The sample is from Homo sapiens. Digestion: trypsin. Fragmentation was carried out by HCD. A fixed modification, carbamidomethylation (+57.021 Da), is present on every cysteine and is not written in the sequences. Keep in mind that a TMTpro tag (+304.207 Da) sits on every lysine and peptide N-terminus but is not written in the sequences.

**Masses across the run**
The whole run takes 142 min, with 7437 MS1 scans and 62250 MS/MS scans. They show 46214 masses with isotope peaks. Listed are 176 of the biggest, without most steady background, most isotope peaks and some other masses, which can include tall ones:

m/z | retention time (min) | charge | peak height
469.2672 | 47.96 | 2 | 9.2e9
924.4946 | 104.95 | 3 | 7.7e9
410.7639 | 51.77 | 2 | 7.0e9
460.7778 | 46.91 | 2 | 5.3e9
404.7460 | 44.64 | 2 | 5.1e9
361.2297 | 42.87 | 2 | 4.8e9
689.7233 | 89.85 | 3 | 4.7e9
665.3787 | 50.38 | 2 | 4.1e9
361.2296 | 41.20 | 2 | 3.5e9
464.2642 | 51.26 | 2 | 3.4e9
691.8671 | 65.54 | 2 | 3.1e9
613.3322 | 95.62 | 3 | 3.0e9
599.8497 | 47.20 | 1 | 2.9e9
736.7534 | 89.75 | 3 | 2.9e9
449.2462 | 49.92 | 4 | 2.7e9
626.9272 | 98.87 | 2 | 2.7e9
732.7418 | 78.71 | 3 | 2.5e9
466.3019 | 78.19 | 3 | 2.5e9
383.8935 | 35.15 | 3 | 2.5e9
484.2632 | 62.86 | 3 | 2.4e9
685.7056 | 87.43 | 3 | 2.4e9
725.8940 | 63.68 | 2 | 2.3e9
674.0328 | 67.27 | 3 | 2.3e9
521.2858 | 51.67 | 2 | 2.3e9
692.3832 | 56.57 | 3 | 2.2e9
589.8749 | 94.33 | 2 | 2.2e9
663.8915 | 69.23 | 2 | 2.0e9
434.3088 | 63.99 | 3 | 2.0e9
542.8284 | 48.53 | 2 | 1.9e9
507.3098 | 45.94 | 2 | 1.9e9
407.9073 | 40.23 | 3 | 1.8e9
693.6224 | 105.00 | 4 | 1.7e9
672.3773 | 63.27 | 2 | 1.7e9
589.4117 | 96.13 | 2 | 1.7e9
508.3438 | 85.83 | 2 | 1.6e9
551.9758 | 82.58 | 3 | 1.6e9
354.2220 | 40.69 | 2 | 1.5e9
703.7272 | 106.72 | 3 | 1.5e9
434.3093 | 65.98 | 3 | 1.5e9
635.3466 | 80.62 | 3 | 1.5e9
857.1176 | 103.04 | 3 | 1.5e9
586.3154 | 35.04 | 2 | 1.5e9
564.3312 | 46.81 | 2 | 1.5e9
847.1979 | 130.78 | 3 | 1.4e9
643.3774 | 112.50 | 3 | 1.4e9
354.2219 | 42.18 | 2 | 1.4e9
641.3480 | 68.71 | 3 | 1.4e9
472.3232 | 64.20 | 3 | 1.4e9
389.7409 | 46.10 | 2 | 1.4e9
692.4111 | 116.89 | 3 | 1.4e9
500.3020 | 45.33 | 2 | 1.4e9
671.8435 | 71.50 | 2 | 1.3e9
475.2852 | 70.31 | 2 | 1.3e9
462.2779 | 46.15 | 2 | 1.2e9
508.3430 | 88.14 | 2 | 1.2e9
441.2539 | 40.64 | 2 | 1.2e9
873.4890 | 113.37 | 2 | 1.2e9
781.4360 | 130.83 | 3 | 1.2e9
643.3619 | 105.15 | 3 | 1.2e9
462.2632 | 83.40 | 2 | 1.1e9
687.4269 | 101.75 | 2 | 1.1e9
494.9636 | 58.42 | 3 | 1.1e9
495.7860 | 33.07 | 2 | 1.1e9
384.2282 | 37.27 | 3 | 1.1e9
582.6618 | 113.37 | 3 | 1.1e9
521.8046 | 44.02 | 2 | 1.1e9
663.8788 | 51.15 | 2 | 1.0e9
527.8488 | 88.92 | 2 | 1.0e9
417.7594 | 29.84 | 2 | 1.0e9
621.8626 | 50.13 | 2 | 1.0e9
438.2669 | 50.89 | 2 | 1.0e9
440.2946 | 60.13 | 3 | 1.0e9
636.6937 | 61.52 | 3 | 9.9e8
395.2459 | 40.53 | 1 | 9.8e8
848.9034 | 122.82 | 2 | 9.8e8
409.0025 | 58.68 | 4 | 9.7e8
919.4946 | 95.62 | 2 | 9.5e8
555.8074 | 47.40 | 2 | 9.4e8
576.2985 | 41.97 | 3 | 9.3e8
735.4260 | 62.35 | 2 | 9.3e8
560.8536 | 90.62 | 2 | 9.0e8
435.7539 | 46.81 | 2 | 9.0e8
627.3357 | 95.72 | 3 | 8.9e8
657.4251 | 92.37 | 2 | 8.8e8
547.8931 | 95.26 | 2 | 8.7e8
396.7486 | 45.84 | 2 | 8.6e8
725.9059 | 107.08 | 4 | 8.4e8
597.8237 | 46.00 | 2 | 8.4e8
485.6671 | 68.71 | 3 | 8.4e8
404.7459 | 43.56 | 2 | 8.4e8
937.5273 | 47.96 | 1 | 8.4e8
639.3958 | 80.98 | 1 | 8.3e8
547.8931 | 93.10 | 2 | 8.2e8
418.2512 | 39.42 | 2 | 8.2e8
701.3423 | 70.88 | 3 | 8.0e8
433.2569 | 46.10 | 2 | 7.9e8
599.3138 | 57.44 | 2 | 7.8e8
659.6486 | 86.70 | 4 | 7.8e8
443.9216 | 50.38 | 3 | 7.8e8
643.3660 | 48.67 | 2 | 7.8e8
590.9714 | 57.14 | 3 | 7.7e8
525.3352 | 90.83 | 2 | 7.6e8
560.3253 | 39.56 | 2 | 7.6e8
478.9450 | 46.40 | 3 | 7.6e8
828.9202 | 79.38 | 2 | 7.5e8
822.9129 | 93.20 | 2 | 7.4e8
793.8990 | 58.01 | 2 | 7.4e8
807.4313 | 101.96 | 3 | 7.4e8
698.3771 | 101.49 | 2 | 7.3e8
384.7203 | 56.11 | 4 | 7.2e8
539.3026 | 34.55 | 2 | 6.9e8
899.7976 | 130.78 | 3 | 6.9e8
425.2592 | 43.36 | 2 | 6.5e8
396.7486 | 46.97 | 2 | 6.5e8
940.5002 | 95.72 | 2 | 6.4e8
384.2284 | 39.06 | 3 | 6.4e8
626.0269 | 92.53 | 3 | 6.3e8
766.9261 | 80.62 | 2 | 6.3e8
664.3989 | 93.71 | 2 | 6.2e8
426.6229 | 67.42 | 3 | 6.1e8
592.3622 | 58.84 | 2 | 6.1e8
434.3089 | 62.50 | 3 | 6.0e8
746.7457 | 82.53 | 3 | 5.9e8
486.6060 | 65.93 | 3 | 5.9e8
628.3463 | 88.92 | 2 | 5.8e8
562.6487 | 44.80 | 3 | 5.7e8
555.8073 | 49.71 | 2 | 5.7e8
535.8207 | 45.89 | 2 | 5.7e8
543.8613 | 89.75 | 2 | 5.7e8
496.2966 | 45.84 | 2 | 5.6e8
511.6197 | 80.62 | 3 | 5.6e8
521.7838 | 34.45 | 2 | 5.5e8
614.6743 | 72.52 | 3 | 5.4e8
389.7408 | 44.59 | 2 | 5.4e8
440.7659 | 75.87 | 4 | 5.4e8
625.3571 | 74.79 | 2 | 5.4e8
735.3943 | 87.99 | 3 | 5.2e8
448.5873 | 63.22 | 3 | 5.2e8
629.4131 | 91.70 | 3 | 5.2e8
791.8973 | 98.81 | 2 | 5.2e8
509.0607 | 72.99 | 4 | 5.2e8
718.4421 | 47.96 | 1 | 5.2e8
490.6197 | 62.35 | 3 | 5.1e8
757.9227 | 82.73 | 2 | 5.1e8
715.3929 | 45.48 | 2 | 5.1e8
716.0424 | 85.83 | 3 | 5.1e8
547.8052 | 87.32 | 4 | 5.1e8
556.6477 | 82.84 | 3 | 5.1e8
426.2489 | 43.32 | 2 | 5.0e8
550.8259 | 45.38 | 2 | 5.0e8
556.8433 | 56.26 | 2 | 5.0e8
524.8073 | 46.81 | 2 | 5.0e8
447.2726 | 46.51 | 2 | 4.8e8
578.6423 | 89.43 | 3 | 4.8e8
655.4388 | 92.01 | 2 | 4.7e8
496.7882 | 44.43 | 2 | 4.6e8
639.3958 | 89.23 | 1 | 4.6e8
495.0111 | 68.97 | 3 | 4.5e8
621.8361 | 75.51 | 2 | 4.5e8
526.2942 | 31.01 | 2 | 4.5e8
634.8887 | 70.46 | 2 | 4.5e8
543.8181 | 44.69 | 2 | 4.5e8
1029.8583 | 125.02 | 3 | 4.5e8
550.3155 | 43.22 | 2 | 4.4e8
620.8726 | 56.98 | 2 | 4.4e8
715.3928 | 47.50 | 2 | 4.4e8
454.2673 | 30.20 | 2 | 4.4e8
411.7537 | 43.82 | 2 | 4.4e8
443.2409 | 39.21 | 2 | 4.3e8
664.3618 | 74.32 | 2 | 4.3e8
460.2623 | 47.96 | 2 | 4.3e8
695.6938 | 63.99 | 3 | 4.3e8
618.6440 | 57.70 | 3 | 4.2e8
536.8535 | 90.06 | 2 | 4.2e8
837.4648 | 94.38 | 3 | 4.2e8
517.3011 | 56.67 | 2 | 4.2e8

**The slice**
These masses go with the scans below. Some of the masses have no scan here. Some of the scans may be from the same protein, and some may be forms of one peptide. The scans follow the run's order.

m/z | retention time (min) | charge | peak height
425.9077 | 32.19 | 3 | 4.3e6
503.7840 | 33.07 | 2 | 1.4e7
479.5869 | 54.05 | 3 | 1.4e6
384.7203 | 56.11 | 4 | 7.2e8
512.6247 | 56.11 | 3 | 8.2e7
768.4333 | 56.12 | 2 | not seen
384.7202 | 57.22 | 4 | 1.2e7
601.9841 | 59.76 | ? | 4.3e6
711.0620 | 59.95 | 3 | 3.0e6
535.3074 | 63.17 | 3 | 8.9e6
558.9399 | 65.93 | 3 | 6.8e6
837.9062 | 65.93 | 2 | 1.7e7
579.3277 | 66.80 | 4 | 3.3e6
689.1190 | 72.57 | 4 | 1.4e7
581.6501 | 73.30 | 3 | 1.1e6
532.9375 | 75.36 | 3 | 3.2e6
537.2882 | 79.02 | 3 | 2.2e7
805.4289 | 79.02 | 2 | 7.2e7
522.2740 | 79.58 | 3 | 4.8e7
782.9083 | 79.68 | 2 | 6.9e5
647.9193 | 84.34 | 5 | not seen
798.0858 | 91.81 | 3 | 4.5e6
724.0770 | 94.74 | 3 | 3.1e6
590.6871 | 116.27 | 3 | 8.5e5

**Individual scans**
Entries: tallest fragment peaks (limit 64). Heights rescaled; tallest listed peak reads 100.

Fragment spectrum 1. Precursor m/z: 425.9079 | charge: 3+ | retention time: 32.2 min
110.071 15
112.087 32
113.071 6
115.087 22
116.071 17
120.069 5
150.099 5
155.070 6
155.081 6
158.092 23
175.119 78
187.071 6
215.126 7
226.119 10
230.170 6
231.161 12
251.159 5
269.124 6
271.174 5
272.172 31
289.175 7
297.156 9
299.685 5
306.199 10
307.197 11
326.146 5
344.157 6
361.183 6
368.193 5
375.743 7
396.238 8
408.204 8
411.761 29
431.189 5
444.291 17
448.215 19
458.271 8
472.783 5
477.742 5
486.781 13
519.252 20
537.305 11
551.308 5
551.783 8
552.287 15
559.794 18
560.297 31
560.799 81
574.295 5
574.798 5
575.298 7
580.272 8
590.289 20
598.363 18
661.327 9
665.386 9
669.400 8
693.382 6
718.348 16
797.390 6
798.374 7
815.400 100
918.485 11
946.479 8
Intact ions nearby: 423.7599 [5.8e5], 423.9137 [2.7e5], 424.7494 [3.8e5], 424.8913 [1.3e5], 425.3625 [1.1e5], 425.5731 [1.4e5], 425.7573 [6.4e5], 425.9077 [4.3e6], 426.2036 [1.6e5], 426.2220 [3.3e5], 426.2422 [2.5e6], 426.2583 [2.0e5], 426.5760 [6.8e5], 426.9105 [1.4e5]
Best hit: RPGAAASGER
Reliability: 99%
What each peak is: imm. R-NH3 (112.087); int PG (155.081); y1-NH3 (158.092); y1 (175.119); int GE (187.071); int PGA (226.119); b1²⁺ (231.161); b2-NH3²⁺ (271.174); int PGAA (297.156); b3-NH3²⁺ (299.685); y3-NH3 (344.157); y3 (361.183); int PGAAA (368.193); y9²⁺ (408.204); y4-NH3 (431.189); y4 (448.215); b7²⁺ (458.271); b8²⁺ (486.781); y5 (519.252); y6 (590.289); b3-NH3 (598.363); y7 (661.327); b4-NH3 (669.400); y8 (718.348); y9-H2O (797.390); y9-NH3 (798.374); y9 (815.400)

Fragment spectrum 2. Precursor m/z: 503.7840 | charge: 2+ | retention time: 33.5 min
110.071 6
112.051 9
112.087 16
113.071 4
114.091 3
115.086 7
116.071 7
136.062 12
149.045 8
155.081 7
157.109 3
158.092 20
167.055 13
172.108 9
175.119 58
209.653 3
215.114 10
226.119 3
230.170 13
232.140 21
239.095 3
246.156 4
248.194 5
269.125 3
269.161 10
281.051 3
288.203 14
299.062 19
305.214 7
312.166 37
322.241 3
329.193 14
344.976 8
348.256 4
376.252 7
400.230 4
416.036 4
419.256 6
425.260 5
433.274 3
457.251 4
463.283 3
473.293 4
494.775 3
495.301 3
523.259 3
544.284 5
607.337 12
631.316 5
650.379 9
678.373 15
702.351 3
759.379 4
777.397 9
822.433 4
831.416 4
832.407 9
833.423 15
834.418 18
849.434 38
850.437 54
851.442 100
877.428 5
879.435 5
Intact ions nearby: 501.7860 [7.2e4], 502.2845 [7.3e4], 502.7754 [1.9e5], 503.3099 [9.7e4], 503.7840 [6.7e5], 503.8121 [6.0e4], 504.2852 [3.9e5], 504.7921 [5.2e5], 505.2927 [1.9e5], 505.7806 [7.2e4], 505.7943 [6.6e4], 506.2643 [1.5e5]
Best hit: ASSGAPGR
Reliability: 99%
What each peak is: imm. R-NH3 (112.087); y1-H2O (157.109); y1-NH3 (158.092); y1 (175.119); y2-NH3 (215.114); int GAP (226.119); y2 (232.140); tag ion (305.214); y3-NH3 (312.166); y3 (329.193); a1 (348.256); b1 (376.252); y4 (400.230); y5 (457.251); b2 (463.283); prec-H2O²⁺ (494.775); y6 (544.284); b4 (607.337); y7 (631.316); a5 (650.379); b5 (678.373)

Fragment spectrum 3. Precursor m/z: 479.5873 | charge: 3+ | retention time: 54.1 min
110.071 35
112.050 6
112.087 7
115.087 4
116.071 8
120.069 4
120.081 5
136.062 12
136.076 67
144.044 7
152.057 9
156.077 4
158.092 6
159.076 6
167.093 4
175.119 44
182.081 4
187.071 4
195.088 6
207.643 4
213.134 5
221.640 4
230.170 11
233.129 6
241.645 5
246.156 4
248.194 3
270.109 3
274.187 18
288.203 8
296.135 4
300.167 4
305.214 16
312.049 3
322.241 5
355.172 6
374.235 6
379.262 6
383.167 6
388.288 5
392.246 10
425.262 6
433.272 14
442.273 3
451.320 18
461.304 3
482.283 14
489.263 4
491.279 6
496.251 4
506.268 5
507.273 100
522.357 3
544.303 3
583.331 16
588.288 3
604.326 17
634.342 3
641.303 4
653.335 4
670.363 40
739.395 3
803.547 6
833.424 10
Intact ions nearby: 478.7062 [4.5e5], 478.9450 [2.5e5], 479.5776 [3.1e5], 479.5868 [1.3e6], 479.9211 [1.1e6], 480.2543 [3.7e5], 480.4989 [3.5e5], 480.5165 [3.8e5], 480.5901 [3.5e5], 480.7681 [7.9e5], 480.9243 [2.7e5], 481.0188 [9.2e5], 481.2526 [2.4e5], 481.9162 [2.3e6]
Best hit: SDPYSTGHLR
Reliability: 99%
What each peak is: imm. H (110.071); imm. R-NH3 (112.087); imm. Y (136.076); y1-NH3 (158.092); int TG (159.076); int GH-CO (167.093); y1 (175.119); int GH (195.088); y3²⁺ (213.134); y4²⁺ (241.645); y2 (288.203); int TGH (296.135); tag ion (305.214); int STGH (383.167); b1 (392.246); y3 (425.262); y4 (482.283); b2-H2O (489.263); b2 (507.273); y5 (583.331); b3 (604.326); y6-NH3 (653.335); y6 (670.363); y7 (833.424)

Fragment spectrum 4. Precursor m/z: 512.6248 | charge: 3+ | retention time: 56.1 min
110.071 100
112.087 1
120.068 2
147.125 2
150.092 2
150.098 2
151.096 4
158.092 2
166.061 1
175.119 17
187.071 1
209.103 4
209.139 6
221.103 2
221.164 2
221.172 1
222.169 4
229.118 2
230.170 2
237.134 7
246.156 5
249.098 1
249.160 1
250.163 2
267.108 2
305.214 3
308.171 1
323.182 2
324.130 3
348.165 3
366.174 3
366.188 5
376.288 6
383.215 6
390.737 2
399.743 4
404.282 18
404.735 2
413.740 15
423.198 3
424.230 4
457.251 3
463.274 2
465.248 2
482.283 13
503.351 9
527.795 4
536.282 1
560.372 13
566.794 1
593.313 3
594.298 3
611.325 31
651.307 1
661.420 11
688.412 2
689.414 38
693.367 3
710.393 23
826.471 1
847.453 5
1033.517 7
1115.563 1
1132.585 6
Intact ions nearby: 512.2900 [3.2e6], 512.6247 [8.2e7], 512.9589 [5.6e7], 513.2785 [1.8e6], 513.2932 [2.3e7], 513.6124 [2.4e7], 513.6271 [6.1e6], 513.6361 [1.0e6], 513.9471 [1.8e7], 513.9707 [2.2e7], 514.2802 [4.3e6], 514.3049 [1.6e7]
Best hit: VVGEHVEVHAR
Reliability: 99%
What each peak is: imm. H (110.071); imm. R-NH3 (112.087); y1-NH3 (158.092); y1 (175.119); int GE (187.071); int HA (209.103); int HV-CO (209.139); int VE (229.118); int HV (237.134); y2 (246.156); int EH-H2O (249.098); int EH (267.108); tag ion (305.214); int VHA (308.171); int GEH (324.130); int EHV-H2O (348.165); int EHV (366.174); y3-NH3 (366.188); a1 (376.288); y3 (383.215); b1 (404.282); b5-H2O²⁺ (404.735); b5²⁺ (413.740); int VGEH (423.198); y7²⁺ (424.230); b6²⁺ (463.274); int HVEV (465.248); y4 (482.283); b2 (503.351); b7²⁺ (527.795); b3 (560.372); y10²⁺ (566.794); y5-H2O (593.313); y5-NH3 (594.298); y5 (611.325); a4 (661.420); b4 (689.414); y6-NH3 (693.367); y6 (710.393); b5 (826.471); y7 (847.453); y9 (1033.517); y10-NH3 (1115.563); y10 (1132.585)

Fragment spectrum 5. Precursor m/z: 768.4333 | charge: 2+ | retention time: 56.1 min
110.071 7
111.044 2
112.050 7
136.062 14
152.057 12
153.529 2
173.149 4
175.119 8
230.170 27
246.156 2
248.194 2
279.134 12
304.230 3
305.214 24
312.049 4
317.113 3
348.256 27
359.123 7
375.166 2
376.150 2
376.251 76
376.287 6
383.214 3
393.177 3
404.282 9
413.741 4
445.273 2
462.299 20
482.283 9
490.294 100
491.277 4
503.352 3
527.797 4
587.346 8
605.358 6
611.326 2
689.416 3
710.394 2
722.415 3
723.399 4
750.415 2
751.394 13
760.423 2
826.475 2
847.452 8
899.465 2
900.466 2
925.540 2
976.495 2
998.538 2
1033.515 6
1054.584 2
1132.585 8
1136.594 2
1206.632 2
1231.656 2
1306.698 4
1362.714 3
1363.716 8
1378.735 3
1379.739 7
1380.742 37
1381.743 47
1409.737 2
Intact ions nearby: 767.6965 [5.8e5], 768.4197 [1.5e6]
The same neutral mass as scan 4, in a different charge state and at about the same time. Shared peaks include that scan's y2, y3, y4, y5, y6, y7, y9 and y10.
Best hit: VVGEHVEVHAR
Reliability: 99%
What each peak is: imm. H (110.071); y1 (175.119); y2 (246.156); tag ion (305.214); a1 (376.287); y3 (383.214); b1 (404.282); b5²⁺ (413.741); y4 (482.283); b2 (503.352); b7²⁺ (527.797); y5 (611.326); b4 (689.416); y6 (710.394); b5 (826.475); y7 (847.452); b6 (925.540); y8 (976.495); y9 (1033.515); b7 (1054.584); y10 (1132.585)

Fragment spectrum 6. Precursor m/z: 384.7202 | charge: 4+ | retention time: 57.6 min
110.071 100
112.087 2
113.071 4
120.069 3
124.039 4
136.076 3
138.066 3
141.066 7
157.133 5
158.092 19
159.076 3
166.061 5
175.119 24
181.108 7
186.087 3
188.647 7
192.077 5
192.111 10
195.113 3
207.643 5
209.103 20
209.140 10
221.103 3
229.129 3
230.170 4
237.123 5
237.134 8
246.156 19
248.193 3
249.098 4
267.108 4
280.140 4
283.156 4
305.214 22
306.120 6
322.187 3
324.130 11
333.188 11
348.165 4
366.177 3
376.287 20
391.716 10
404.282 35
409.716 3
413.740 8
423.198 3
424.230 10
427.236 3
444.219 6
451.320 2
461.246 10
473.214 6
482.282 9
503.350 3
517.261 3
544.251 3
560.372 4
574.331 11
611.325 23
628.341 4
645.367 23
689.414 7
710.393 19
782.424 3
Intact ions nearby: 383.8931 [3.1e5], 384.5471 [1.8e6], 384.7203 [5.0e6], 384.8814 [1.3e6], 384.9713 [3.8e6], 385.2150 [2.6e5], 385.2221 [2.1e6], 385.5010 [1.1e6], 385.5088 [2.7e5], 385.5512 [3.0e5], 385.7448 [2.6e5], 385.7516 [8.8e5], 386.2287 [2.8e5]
The same neutral mass as scan 5, at another charge. Recurring here: that scan's b2, b4, b5²⁺, y1, y2, y4, y5 and y6.
Best hit: VVGEHVEVHAR
Reliability: 99%
What each peak is: imm. H (110.071); imm. R-NH3 (112.087); y1-NH3 (158.092); y1 (175.119); int HA-CO (181.108); y3²⁺ (192.111); int HA (209.103); int HV-CO (209.140); y2-NH3 (229.129); int HV (237.134); y2 (246.156); int EH-H2O (249.098); int EH (267.108); y7³⁺ (283.156); tag ion (305.214); int GEH-H2O (306.120); int GEH (324.130); int EHV-H2O (348.165); int EHV (366.177); a1 (376.287); b1 (404.282); b5²⁺ (413.740); int VGEH (423.198); y7²⁺ (424.230); y4 (482.282); b2 (503.350); y9²⁺ (517.261); b3 (560.372); y5 (611.325); b4 (689.414); y6 (710.393)

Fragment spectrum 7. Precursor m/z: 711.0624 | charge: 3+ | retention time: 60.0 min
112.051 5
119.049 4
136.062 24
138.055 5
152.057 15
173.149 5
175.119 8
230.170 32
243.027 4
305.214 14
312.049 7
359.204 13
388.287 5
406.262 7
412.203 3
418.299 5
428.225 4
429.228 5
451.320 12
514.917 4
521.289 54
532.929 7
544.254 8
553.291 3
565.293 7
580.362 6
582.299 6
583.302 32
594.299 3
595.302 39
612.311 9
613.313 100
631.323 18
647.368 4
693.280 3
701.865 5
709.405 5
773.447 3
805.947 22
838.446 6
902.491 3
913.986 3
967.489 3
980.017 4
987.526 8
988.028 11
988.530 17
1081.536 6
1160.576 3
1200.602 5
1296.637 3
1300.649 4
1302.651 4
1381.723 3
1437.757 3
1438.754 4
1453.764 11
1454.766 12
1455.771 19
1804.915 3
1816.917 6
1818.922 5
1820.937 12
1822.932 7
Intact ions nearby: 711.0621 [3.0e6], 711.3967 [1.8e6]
Best hit: TDPKNEEEEK
Reliability: 99%
What each peak is: tag ion (305.214); b1 (406.262); y1 (451.320); b2 (521.289); y2 (580.362); b6²⁺ (647.368); y3 (709.405); y8²⁺ (805.947); y4 (838.446); y5 (967.489); y6 (1081.536)

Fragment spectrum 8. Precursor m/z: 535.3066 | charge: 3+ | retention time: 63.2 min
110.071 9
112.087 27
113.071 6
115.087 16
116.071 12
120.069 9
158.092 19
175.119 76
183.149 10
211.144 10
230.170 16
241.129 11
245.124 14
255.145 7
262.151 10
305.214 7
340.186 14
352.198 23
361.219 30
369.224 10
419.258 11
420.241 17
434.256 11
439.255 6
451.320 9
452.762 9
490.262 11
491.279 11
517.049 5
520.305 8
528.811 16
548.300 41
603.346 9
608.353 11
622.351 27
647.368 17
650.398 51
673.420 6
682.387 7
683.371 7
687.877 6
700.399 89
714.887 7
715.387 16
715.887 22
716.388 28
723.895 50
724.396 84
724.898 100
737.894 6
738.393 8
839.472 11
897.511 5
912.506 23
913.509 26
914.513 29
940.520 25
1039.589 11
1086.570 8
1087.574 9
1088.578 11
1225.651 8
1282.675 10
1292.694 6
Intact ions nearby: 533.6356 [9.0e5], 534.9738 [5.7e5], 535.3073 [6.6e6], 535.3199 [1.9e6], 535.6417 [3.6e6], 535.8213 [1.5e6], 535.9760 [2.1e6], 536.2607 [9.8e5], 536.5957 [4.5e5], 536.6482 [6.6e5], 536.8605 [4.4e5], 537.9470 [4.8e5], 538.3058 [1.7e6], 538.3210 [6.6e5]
Best hit: GGEVTRPLEVSR
Reliability: 99%
What each peak is: imm. R-NH3 (112.087); y1-NH3 (158.092); y1 (175.119); y2-NH3 (245.124); y2 (262.151); tag ion (305.214); int PLE (340.186); y3 (361.219); b2 (419.258); y7-NH3²⁺ (420.241); int PLEV (439.255); b6²⁺ (452.762); y4 (490.262); a3 (520.305); y9²⁺ (528.811); b3 (548.300); y5 (603.346); b9²⁺ (622.351); b4 (647.368); y6-H2O (682.387); y6-NH3 (683.371); y6 (700.399); y7-NH3 (839.472); y8-NH3 (940.520); y9-NH3 (1039.589); y11-NH3 (1225.651)

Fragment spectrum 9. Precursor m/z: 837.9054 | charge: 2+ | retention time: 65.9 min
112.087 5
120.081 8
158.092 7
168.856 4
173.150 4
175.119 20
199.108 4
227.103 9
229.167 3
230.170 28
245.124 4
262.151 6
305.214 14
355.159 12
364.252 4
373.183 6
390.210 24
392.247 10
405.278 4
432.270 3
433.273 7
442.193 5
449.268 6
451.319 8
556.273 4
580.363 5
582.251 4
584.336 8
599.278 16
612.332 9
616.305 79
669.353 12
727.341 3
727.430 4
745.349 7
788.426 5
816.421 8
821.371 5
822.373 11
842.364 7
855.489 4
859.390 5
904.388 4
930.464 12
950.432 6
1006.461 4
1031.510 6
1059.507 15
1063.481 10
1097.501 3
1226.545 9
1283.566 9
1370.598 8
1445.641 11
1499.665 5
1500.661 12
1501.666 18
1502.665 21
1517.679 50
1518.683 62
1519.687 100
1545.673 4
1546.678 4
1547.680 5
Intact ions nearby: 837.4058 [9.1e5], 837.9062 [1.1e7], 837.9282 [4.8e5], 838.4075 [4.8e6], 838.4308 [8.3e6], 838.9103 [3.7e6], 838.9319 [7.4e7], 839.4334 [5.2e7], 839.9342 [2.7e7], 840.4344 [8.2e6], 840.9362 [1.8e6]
Best hit: SGYGFNEPEQSR
Reliability: 99%
What each peak is: imm. R-NH3 (112.087); imm. F (120.081); y1-NH3 (158.092); y1 (175.119); y2-NH3 (245.124); y2 (262.151); tag ion (305.214); int PEQ (355.159); a1 (364.252); y3 (390.210); b1 (392.247); int PEQS (442.193); b2 (449.268); a3 (584.336); y5-NH3 (599.278); b3 (612.332); y5 (616.305); b4 (669.353); y6-H2O (727.341); y6 (745.349); a5 (788.426); b5 (816.421); y7-NH3 (842.364); y7 (859.390); b6 (930.464); y8 (1006.461); a7 (1031.510); b7 (1059.507); y9 (1063.481); y10 (1226.545); y11 (1283.566)

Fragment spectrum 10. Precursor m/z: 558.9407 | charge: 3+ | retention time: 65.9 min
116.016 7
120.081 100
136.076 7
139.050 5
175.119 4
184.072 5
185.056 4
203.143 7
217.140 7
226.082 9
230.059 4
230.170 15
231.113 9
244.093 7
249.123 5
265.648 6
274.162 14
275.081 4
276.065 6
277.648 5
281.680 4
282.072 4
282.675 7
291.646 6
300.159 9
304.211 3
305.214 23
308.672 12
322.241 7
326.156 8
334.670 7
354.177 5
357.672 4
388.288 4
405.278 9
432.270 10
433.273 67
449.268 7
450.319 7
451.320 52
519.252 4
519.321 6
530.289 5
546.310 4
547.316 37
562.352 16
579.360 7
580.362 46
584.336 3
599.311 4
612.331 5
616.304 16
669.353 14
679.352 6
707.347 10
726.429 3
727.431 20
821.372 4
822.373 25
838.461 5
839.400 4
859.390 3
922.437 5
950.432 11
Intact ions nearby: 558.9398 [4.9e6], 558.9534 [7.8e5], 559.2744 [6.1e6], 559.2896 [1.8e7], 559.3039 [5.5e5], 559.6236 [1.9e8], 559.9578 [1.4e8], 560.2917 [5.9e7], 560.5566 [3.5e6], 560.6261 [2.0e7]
The same neutral mass as scan 9, at another charge and at about the same time. The peaks in common include that scan's b2, b3, b4, y1, y5 and y7.
Best hit: SGYGFNEPEQSR
Reliability: 99%
What each peak is: imm. F (120.081); imm. Y (136.076); y1 (175.119); tag ion (305.214); b2 (449.268); y4 (519.252); a3 (584.336); b3 (612.331); y5 (616.304); b4 (669.353); y7 (859.390)
Probable second peptide in the scan: QNCDQFEK, 3+, precursor 559.62. Ions: y1 (451.320); b2 (547.316); y2 (580.362); b3 (707.347); y3 (727.431); b4 (822.373); b5 (950.432)

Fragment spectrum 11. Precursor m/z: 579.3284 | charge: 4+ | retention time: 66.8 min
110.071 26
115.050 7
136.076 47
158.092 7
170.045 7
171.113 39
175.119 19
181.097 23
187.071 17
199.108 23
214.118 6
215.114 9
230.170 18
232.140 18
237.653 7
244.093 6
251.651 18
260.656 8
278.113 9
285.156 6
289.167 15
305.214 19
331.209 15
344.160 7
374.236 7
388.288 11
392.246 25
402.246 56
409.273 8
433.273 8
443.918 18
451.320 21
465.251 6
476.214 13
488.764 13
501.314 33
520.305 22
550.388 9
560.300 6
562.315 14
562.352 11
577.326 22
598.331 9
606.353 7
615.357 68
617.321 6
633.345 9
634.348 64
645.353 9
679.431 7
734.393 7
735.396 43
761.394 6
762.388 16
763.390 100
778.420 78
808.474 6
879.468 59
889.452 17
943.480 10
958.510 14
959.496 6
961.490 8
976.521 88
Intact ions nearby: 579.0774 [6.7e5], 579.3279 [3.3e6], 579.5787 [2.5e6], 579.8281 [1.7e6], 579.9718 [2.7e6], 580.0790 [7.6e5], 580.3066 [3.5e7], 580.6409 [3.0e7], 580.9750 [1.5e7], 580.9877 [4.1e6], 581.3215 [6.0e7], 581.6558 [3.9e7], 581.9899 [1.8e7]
Best hit: QEM[+15.9949]HKDLEEVK
Reliability: 90%
What each peak is: imm. H (110.071); tag ion (305.214); b1 (433.273); y1 (451.320); b6³⁺ (465.251); y2 (550.388); b2 (562.315); b3-CH4SO (645.353); y3 (679.431); y4 (808.474)
Probable second peptide in the scan: SQGGEPTYNVAVGR, 3+, precursor 580.31. Ions: y1 (175.119); y2 (232.140); y3 (331.209); y4 (402.246); y5 (501.314); b2 (520.305); b3 (577.326); y6 (615.357); b4 (634.348); b5 (763.390); y7 (778.420); y8 (879.468); b7 (961.490); y9 (976.521)

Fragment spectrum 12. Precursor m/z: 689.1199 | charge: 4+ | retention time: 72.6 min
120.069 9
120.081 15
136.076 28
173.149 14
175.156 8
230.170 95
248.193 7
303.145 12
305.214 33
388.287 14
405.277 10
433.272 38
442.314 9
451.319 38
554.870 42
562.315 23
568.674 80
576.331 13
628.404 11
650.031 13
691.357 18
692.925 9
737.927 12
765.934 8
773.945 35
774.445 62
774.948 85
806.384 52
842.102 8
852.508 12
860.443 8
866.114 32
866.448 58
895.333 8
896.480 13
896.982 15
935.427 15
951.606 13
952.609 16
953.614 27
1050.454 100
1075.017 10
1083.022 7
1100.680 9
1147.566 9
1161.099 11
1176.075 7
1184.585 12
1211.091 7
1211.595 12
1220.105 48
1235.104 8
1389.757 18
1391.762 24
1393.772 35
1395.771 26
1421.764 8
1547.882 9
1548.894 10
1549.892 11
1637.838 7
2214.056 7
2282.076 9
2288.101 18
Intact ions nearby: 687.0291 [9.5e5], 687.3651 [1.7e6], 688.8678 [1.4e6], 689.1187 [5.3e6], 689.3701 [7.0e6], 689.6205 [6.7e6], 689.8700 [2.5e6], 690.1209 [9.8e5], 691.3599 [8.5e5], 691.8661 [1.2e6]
Best hit: QEEDEDYREFPQKK
Reliability: 99%
What each peak is: imm. F (120.081); imm. Y (136.076); tag ion (305.214); a1 (405.277); b1 (433.272); y2²⁺ (442.314); y1 (451.319); y4²⁺ (554.870); b2 (562.315); y8³⁺ (568.674); y5²⁺ (628.404); y10³⁺ (650.031); b3 (691.357); y6²⁺ (692.925); b4 (806.384); y8²⁺ (852.508); b5 (935.427); b6 (1050.454); y13²⁺ (1161.099)

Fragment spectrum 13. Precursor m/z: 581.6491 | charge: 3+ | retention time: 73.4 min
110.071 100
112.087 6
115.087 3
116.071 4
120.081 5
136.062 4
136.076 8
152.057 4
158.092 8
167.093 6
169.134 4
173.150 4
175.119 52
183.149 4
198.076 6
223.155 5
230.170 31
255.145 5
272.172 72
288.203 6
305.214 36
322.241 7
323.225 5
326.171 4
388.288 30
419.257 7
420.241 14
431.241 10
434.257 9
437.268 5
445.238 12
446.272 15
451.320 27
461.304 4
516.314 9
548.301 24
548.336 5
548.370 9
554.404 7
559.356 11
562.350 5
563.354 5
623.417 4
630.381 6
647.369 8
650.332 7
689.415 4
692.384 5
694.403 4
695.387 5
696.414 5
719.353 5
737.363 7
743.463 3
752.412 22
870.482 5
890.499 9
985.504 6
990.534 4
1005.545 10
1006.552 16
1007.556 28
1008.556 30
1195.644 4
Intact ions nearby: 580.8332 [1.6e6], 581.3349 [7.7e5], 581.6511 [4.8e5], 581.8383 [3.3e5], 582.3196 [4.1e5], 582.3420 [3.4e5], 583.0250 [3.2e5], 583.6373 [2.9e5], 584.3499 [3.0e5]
Best hit: DQPLDSSHIASIR
Reliability: 99%
What each peak is: imm. H (110.071); imm. R-NH3 (112.087); y1-NH3 (158.092); y1 (175.119); y2 (288.203); tag ion (305.214); int PLD (326.171); b1 (420.241); y4 (446.272); b2 (548.301); y5 (559.356); y6 (696.414); y8 (870.482); y9 (985.504); y11 (1195.644)

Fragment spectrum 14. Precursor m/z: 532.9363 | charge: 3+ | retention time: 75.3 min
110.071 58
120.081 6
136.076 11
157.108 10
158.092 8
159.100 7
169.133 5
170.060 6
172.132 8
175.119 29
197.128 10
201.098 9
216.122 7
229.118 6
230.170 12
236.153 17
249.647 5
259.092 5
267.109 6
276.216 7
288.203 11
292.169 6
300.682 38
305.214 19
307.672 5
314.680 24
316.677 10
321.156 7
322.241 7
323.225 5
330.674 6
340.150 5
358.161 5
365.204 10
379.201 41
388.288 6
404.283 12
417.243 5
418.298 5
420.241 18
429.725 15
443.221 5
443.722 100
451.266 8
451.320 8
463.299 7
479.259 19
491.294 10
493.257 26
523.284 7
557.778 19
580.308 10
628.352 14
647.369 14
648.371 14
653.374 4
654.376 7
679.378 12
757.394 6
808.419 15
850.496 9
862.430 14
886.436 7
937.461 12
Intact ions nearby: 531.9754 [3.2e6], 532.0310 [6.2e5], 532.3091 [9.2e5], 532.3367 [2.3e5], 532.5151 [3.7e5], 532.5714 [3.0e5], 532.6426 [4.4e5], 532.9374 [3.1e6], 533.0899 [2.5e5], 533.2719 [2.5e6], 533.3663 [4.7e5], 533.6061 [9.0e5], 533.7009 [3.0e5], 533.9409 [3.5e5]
Best hit: unidentified

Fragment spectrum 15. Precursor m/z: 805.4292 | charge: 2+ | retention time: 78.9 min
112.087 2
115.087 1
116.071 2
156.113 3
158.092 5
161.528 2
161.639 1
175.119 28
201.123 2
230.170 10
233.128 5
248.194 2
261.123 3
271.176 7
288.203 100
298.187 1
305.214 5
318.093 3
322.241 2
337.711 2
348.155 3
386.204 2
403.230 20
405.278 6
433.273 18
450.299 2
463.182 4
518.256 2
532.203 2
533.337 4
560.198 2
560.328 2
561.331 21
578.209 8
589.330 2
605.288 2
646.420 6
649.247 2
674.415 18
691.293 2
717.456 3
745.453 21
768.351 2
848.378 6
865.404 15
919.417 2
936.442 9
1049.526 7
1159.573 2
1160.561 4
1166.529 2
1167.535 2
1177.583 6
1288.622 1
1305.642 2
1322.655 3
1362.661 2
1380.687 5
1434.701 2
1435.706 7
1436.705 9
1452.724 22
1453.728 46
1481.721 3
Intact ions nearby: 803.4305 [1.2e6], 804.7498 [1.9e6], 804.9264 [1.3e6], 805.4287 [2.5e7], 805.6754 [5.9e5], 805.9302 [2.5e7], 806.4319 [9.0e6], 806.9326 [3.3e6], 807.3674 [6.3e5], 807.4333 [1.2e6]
Best hit: QQLAPYSDDLR
Reliability: 99%
What each peak is: imm. R-NH3 (112.087); y1-NH3 (158.092); y1 (175.119); int PY-CO (233.128); int PY (261.123); y2-NH3 (271.176); y2 (288.203); tag ion (305.214); int SDD (318.093); int PYS (348.155); y3-NH3 (386.204); y3 (403.230); a1 (405.278); b1 (433.273); int PYSD (463.182); y4 (518.256); a2 (533.337); b2 (561.331); int PYSDD (578.209); y5 (605.288); a3 (646.420); b3 (674.415); int PYSDDL (691.293); a4 (717.456); b4 (745.453); y6 (768.351); y7-NH3 (848.378); y7 (865.404); y8-NH3 (919.417); y8 (936.442); y9 (1049.526); y10-H2O (1159.573); y10-NH3 (1160.561); y10 (1177.583); b9 (1322.655)

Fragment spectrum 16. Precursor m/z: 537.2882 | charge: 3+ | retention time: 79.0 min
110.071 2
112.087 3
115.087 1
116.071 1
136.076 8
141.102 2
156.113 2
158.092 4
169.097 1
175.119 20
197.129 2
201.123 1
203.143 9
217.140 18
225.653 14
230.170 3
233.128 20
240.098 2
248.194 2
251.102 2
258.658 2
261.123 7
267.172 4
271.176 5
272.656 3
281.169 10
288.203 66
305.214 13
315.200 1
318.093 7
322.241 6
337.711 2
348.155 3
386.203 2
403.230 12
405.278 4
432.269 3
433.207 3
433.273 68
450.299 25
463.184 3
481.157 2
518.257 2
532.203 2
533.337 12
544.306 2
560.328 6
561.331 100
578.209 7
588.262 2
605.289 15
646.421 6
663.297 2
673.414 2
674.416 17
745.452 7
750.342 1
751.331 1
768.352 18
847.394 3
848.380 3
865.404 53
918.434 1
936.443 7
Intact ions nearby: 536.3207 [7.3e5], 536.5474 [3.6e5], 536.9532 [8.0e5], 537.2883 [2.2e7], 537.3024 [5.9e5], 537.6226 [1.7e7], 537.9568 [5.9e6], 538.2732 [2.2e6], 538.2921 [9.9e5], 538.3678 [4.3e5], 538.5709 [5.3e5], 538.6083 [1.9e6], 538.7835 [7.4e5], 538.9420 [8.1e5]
Same neutral mass as scan 15, in a different charge state and at about the same time. The peaks in common include that scan's y1, y2, y3, y4, y5, y6, y7 and y8.
Best hit: QQLAPYSDDLR
Reliability: 99%
What each peak is: imm. R-NH3 (112.087); imm. Y (136.076); int AP-CO (141.102); y1-NH3 (158.092); int AP (169.097); y1 (175.119); int PY-CO (233.128); int YS (251.102); int PY (261.123); y2-NH3 (271.176); y2 (288.203); tag ion (305.214); int SDD (318.093); int PYS (348.155); y3-NH3 (386.203); y3 (403.230); a1 (405.278); y7²⁺ (433.207); b1 (433.273); int PYSD (463.184); int YSDD (481.157); y4 (518.257); a2 (533.337); b2-NH3 (544.306); b2 (561.331); int PYSDD (578.209); y5-NH3 (588.262); y5 (605.289); a3 (646.421); b3 (674.416); b4 (745.452); y6-H2O (750.342); y6-NH3 (751.331); y6 (768.352); y7-H2O (847.394); y7-NH3 (848.380); y7 (865.404); y8-H2O (918.434); y8 (936.443)

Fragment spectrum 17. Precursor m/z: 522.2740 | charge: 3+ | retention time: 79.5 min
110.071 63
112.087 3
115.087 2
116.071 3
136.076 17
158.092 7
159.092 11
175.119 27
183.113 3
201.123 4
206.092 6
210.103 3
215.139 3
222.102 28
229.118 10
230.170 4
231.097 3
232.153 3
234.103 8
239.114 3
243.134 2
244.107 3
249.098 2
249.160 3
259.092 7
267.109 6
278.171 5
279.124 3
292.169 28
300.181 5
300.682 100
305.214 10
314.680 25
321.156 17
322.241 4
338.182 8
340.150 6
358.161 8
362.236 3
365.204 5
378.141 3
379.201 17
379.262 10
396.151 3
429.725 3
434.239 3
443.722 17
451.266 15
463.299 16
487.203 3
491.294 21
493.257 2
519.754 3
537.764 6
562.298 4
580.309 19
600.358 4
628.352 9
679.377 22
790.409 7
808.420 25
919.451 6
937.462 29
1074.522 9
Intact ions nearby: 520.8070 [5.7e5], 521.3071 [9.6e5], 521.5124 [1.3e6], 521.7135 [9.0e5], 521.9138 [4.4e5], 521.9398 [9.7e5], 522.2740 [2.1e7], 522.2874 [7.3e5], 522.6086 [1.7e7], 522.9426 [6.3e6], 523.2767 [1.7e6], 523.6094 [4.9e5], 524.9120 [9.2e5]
Best hit: WHEEVEIYR
Reliability: 99%
What each peak is: imm. H (110.071); imm. R-NH3 (112.087); imm. Y (136.076); y1-NH3 (158.092); imm. W (159.092); y1 (175.119); int EV-CO (201.123); int EI-CO (215.139); int EV (229.118); int EE-CO (231.097); int HE-CO (239.114); int EI (243.134); int HE-H2O (249.098); int EE (259.092); int HE (267.109); tag ion (305.214); b2²⁺ (314.680); y2-NH3 (321.156); y2 (338.182); int EEV-H2O (340.150); int EEV (358.161); int HEE-H2O (378.141); b3²⁺ (379.201); int HEE (396.151); y3-NH3 (434.239); b4²⁺ (443.722); y3 (451.266); a1 (463.299); int EEVE (487.203); b1 (491.294); b5²⁺ (493.257); y8²⁺ (537.764); y4-H2O (562.298); y4 (580.309); a2 (600.358); b2 (628.352); y5 (679.377); y6-H2O (790.409); y6 (808.420); y7-H2O (919.451); y7 (937.462); y8 (1074.522)

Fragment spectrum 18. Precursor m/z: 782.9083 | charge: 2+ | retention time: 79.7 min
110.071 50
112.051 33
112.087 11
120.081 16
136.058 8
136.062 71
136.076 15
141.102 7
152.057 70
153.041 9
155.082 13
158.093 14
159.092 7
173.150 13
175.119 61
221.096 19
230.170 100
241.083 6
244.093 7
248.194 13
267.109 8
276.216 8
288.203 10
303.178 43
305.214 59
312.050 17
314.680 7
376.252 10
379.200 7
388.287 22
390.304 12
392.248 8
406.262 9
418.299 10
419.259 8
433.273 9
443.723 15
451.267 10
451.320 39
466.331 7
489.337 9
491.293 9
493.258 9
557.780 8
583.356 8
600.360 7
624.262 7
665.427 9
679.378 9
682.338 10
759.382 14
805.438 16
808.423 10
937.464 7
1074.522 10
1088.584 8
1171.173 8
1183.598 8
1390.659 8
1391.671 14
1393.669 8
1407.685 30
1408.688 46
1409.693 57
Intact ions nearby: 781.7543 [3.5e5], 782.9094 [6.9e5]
Same neutral mass as scan 17, in a different charge state and at about the same time. Recurring here: that scan's b4²⁺, b5²⁺, y1, y3, y5, y6, y7 and y8.
Best hit: WHEEVEIYR
Reliability: 99%
What each peak is: imm. H (110.071); imm. R-NH3 (112.087); imm. Y (136.076); y1-NH3 (158.093); imm. W (159.092); y1 (175.119); tag ion (305.214); b4²⁺ (443.723); y3 (451.267); b1 (491.293); b5²⁺ (493.258); b6²⁺ (557.780); a2 (600.360); y5 (679.378); y6 (808.423); y7 (937.464); y8 (1074.522)

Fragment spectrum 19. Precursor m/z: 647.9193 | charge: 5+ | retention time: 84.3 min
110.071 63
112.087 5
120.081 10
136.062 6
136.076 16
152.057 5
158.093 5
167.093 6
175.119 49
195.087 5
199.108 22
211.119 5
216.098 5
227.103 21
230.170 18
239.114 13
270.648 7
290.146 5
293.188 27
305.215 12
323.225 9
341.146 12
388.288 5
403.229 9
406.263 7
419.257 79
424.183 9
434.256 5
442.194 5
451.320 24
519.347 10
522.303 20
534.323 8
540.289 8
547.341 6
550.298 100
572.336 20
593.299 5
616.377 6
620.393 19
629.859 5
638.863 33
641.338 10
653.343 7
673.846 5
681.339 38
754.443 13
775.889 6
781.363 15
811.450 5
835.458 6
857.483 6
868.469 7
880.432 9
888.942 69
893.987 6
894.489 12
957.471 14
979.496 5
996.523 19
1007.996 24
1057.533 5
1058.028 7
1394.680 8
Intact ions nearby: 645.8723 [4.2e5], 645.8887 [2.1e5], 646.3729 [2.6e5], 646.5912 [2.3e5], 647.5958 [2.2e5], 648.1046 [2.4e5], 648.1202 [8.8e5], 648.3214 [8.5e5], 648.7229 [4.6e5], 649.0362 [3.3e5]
Best hit: NMMPENTVTHPERPWDQGGITHLDR
Reliability: 99%
What each peak is: imm. H (110.071); imm. R-NH3 (112.087); y1-NH3 (158.093); y1 (175.119); int PE-CO (199.108); int TH-CO (211.119); int NT (216.098); int PE (227.103); int TH (239.114); y4²⁺ (270.648); y2 (290.146); tag ion (305.215); int PEN (341.146); y3 (403.229); b1 (419.257); int PENT (442.194); a2 (522.303); y4 (540.289); b2 (550.298); y5 (641.338); a3 (653.343); b3 (681.339); y13²⁺ (775.889); int PERPWD (781.363); y8 (868.469); y15-NH3²⁺ (880.432); y15²⁺ (888.942); y16²⁺ (957.471); y9-NH3 (979.496); y9 (996.523); y17²⁺ (1007.996); y18²⁺ (1057.533); y18²⁺ 13C (1058.028); y12 (1394.680)

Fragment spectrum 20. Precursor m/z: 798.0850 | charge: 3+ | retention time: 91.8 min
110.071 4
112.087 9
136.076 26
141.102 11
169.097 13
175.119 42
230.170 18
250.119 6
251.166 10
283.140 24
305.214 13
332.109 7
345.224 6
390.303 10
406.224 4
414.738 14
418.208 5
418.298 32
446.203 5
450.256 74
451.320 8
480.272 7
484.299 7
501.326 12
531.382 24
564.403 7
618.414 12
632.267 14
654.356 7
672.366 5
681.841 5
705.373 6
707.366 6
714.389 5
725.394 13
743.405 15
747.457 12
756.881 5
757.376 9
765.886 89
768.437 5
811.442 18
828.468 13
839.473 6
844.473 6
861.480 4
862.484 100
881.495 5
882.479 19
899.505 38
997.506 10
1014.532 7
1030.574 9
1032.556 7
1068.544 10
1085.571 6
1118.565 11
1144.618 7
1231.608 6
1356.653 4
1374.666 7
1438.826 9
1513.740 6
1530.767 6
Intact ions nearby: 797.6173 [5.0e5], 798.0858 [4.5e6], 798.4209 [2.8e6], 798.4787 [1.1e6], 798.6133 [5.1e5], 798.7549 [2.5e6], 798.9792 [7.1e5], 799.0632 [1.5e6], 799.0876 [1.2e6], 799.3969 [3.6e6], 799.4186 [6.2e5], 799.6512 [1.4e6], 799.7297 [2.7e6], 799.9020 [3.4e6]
Best hit: LLSEDPANYADAPTEGIRR
Reliability: 99%
What each peak is: imm. R-NH3 (112.087); imm. Y (136.076); int PA-CO (141.102); int PA (169.097); y1 (175.119); y4²⁺ (251.166); int PAN (283.140); tag ion (305.214); int SED (332.109); a1 (390.303); y7-NH3²⁺ (406.224); y7²⁺ (414.738); b1 (418.298); int PANY (446.203); y8²⁺ (450.256); y4-NH3 (484.299); y4 (501.326); b2 (531.382); b3 (618.414); int PANYAD (632.267); int PTEGIR (654.356); y12²⁺ (681.841); y6-NH3 (714.389); b4 (747.457); y14-H2O²⁺ (756.881); y14-NH3²⁺ (757.376); y14²⁺ (765.886); y7-NH3 (811.442); y7 (828.468); b5-H2O (844.473); b5 (862.484); y8-H2O (881.495); y8-NH3 (882.479); y8 (899.505); y9-NH3 (997.506); y9 (1014.532); b7 (1030.574); y10-NH3 (1068.544); y10 (1085.571); b8 (1144.618); y11-NH3 (1231.608); y14-NH3 (1513.740); y14 (1530.767)

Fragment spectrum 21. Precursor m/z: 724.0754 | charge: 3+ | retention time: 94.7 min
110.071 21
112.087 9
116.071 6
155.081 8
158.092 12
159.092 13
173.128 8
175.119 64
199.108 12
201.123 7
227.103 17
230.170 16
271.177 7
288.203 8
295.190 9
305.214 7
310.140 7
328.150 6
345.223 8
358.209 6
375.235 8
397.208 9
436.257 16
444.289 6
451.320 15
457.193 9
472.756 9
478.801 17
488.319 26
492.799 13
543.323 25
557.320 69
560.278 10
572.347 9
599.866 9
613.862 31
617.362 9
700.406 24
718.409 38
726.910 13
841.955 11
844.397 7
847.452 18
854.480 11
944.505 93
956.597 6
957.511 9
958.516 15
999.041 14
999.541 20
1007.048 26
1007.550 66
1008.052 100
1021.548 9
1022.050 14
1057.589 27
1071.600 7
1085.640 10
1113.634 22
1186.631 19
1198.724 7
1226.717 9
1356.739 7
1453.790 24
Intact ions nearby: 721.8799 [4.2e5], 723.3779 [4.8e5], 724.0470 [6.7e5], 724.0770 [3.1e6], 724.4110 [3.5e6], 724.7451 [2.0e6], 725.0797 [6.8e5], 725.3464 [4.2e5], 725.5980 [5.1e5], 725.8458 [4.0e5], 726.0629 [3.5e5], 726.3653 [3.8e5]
Best hit: RQQPGIELPETELSLR
Reliability: 99%
What each peak is: imm. R-NH3 (112.087); int PG (155.081); y1-NH3 (158.092); int LS-CO (173.128); y1 (175.119); int PE-CO (199.108); int LS (201.123); int PE (227.103); y2-NH3 (271.177); y2 (288.203); b2²⁺ (295.190); tag ion (305.214); int PET-H2O (310.140); int PET (328.150); y3-NH3 (358.209); y3 (375.235); int PGIE (397.208); b5²⁺ (436.257); int PETE (457.193); y8²⁺ (472.756); y4 (488.319); b6²⁺ (492.799); b7²⁺ (557.320); b2-NH3 (572.347); b8²⁺ (613.862); y5 (617.362); b3-NH3 (700.406); y6 (718.409); b10²⁺ (726.910); b12²⁺ (841.955); y7 (847.452); b5-NH3 (854.480); y8 (944.505); y9 (1057.589); a7 (1085.640); b7 (1113.634); y10 (1186.631); a8 (1198.724); b8 (1226.717); y12 (1356.739); y13 (1453.790)

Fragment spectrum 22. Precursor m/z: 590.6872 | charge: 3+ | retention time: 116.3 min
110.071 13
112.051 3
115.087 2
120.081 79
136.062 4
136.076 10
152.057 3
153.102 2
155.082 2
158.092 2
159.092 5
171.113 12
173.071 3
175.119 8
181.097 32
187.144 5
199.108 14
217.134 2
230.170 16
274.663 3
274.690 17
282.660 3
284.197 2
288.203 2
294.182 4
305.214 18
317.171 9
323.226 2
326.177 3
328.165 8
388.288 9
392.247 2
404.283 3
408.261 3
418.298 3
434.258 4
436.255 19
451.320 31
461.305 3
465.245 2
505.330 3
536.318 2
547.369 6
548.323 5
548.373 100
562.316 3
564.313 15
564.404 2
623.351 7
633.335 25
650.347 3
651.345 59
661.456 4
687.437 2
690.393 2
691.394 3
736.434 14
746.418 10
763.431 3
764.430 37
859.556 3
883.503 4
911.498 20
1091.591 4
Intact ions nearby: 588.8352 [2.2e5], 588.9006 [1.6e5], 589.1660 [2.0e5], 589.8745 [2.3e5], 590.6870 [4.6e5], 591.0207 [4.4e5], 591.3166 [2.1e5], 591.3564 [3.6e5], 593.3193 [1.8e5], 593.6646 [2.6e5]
Best hit: MQSIFPTIPK
Reliability: 99%
What each peak is: imm. F (120.081); int PT-CO (171.113); int PT-H2O (181.097); int PT (199.108); y2²⁺ (274.690); tag ion (305.214); a1 (408.261); b1 (436.255); y1 (451.320); a2 (536.318); y2 (548.373); b2 (564.313); a3 (623.351); b3-H2O (633.335); b3 (651.345); y3 (661.456); a4 (736.434); b4-H2O (746.418); b4 (764.430); y5 (859.556); a5 (883.503); b5 (911.498); b7-H2O (1091.591)

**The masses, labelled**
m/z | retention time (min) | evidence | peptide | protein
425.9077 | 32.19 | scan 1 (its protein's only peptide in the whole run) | RPGAAASGER | BCR (rests on one peptide)
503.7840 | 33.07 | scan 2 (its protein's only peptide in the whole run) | ASSGAPGR | ABHD17A (rests on one peptide)
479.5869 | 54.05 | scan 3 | SDPYSTGHLR | BRD4
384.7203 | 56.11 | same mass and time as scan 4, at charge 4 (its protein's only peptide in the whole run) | VVGEHVEVHAR | HSPB6 (rests on one peptide)
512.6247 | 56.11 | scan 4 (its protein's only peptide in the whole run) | VVGEHVEVHAR | HSPB6 (rests on one peptide)
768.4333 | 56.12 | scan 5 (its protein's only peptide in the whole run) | VVGEHVEVHAR | HSPB6 (rests on one peptide)
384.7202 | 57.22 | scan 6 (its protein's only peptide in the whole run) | VVGEHVEVHAR | HSPB6 (rests on one peptide)
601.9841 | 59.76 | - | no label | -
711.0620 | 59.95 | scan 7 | TDPKNEEEEK | ZNF326
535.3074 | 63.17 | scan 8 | GGEVTRPLEVSR | SNX15
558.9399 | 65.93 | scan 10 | SGYGFNEPEQSR | ZNF326
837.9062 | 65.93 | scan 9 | SGYGFNEPEQSR | ZNF326
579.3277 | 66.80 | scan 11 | QEM[+15.9949]HKDLEEVK | APOA1 of Bos taurus, a contaminant
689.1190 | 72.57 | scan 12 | QEEDEDYREFPQKK | ZNF512
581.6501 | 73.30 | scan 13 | DQPLDSSHIASIR | OPLAH
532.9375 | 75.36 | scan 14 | no label | -
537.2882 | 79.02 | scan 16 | QQLAPYSDDLR | APOA1 of Bos taurus, a contaminant
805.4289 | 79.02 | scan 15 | QQLAPYSDDLR | APOA1 of Bos taurus, a contaminant
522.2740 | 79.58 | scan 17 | WHEEVEIYR | APOA1 of Bos taurus, a contaminant
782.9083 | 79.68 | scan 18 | WHEEVEIYR | APOA1 of Bos taurus, a contaminant
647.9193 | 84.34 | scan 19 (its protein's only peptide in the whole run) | NMMPENTVTHPERPWDQGGITHLDR | POMGNT2 (rests on one peptide)
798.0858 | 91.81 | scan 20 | LLSEDPANYADAPTEGIRR | OPLAH
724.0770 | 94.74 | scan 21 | RQQPGIELPETELSLR | ZNF512
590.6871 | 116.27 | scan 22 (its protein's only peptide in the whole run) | MQSIFPTIPK | TMEM242 (rests on one peptide)

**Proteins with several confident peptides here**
- Scans 7, 9 and 10: 2 peptides of DBIRD complex subunit ZNF326 (ZNF326, Q5BKZ1). These scans cover residues 91-102 and 274-283 of its 582 residues.
- Scans 11, 15, 16, 17 and 18: 3 peptides of Apolipoprotein A-I (APOA1, P15497, Bos taurus), a common contaminant. These scans cover residues 107-117, 131-139 and 184-194 of its 265 residues.
- Scans 12 and 21: 2 peptides of Zinc finger protein 512 (ZNF512, Q96ME7). These scans cover residues 107-120 and 507-522 of its 567 residues.
- Scans 13 and 20: 2 peptides of 5-oxoprolinase (OPLAH, O14841). These scans cover residues 35-53 and 66-78 of its 1288 residues.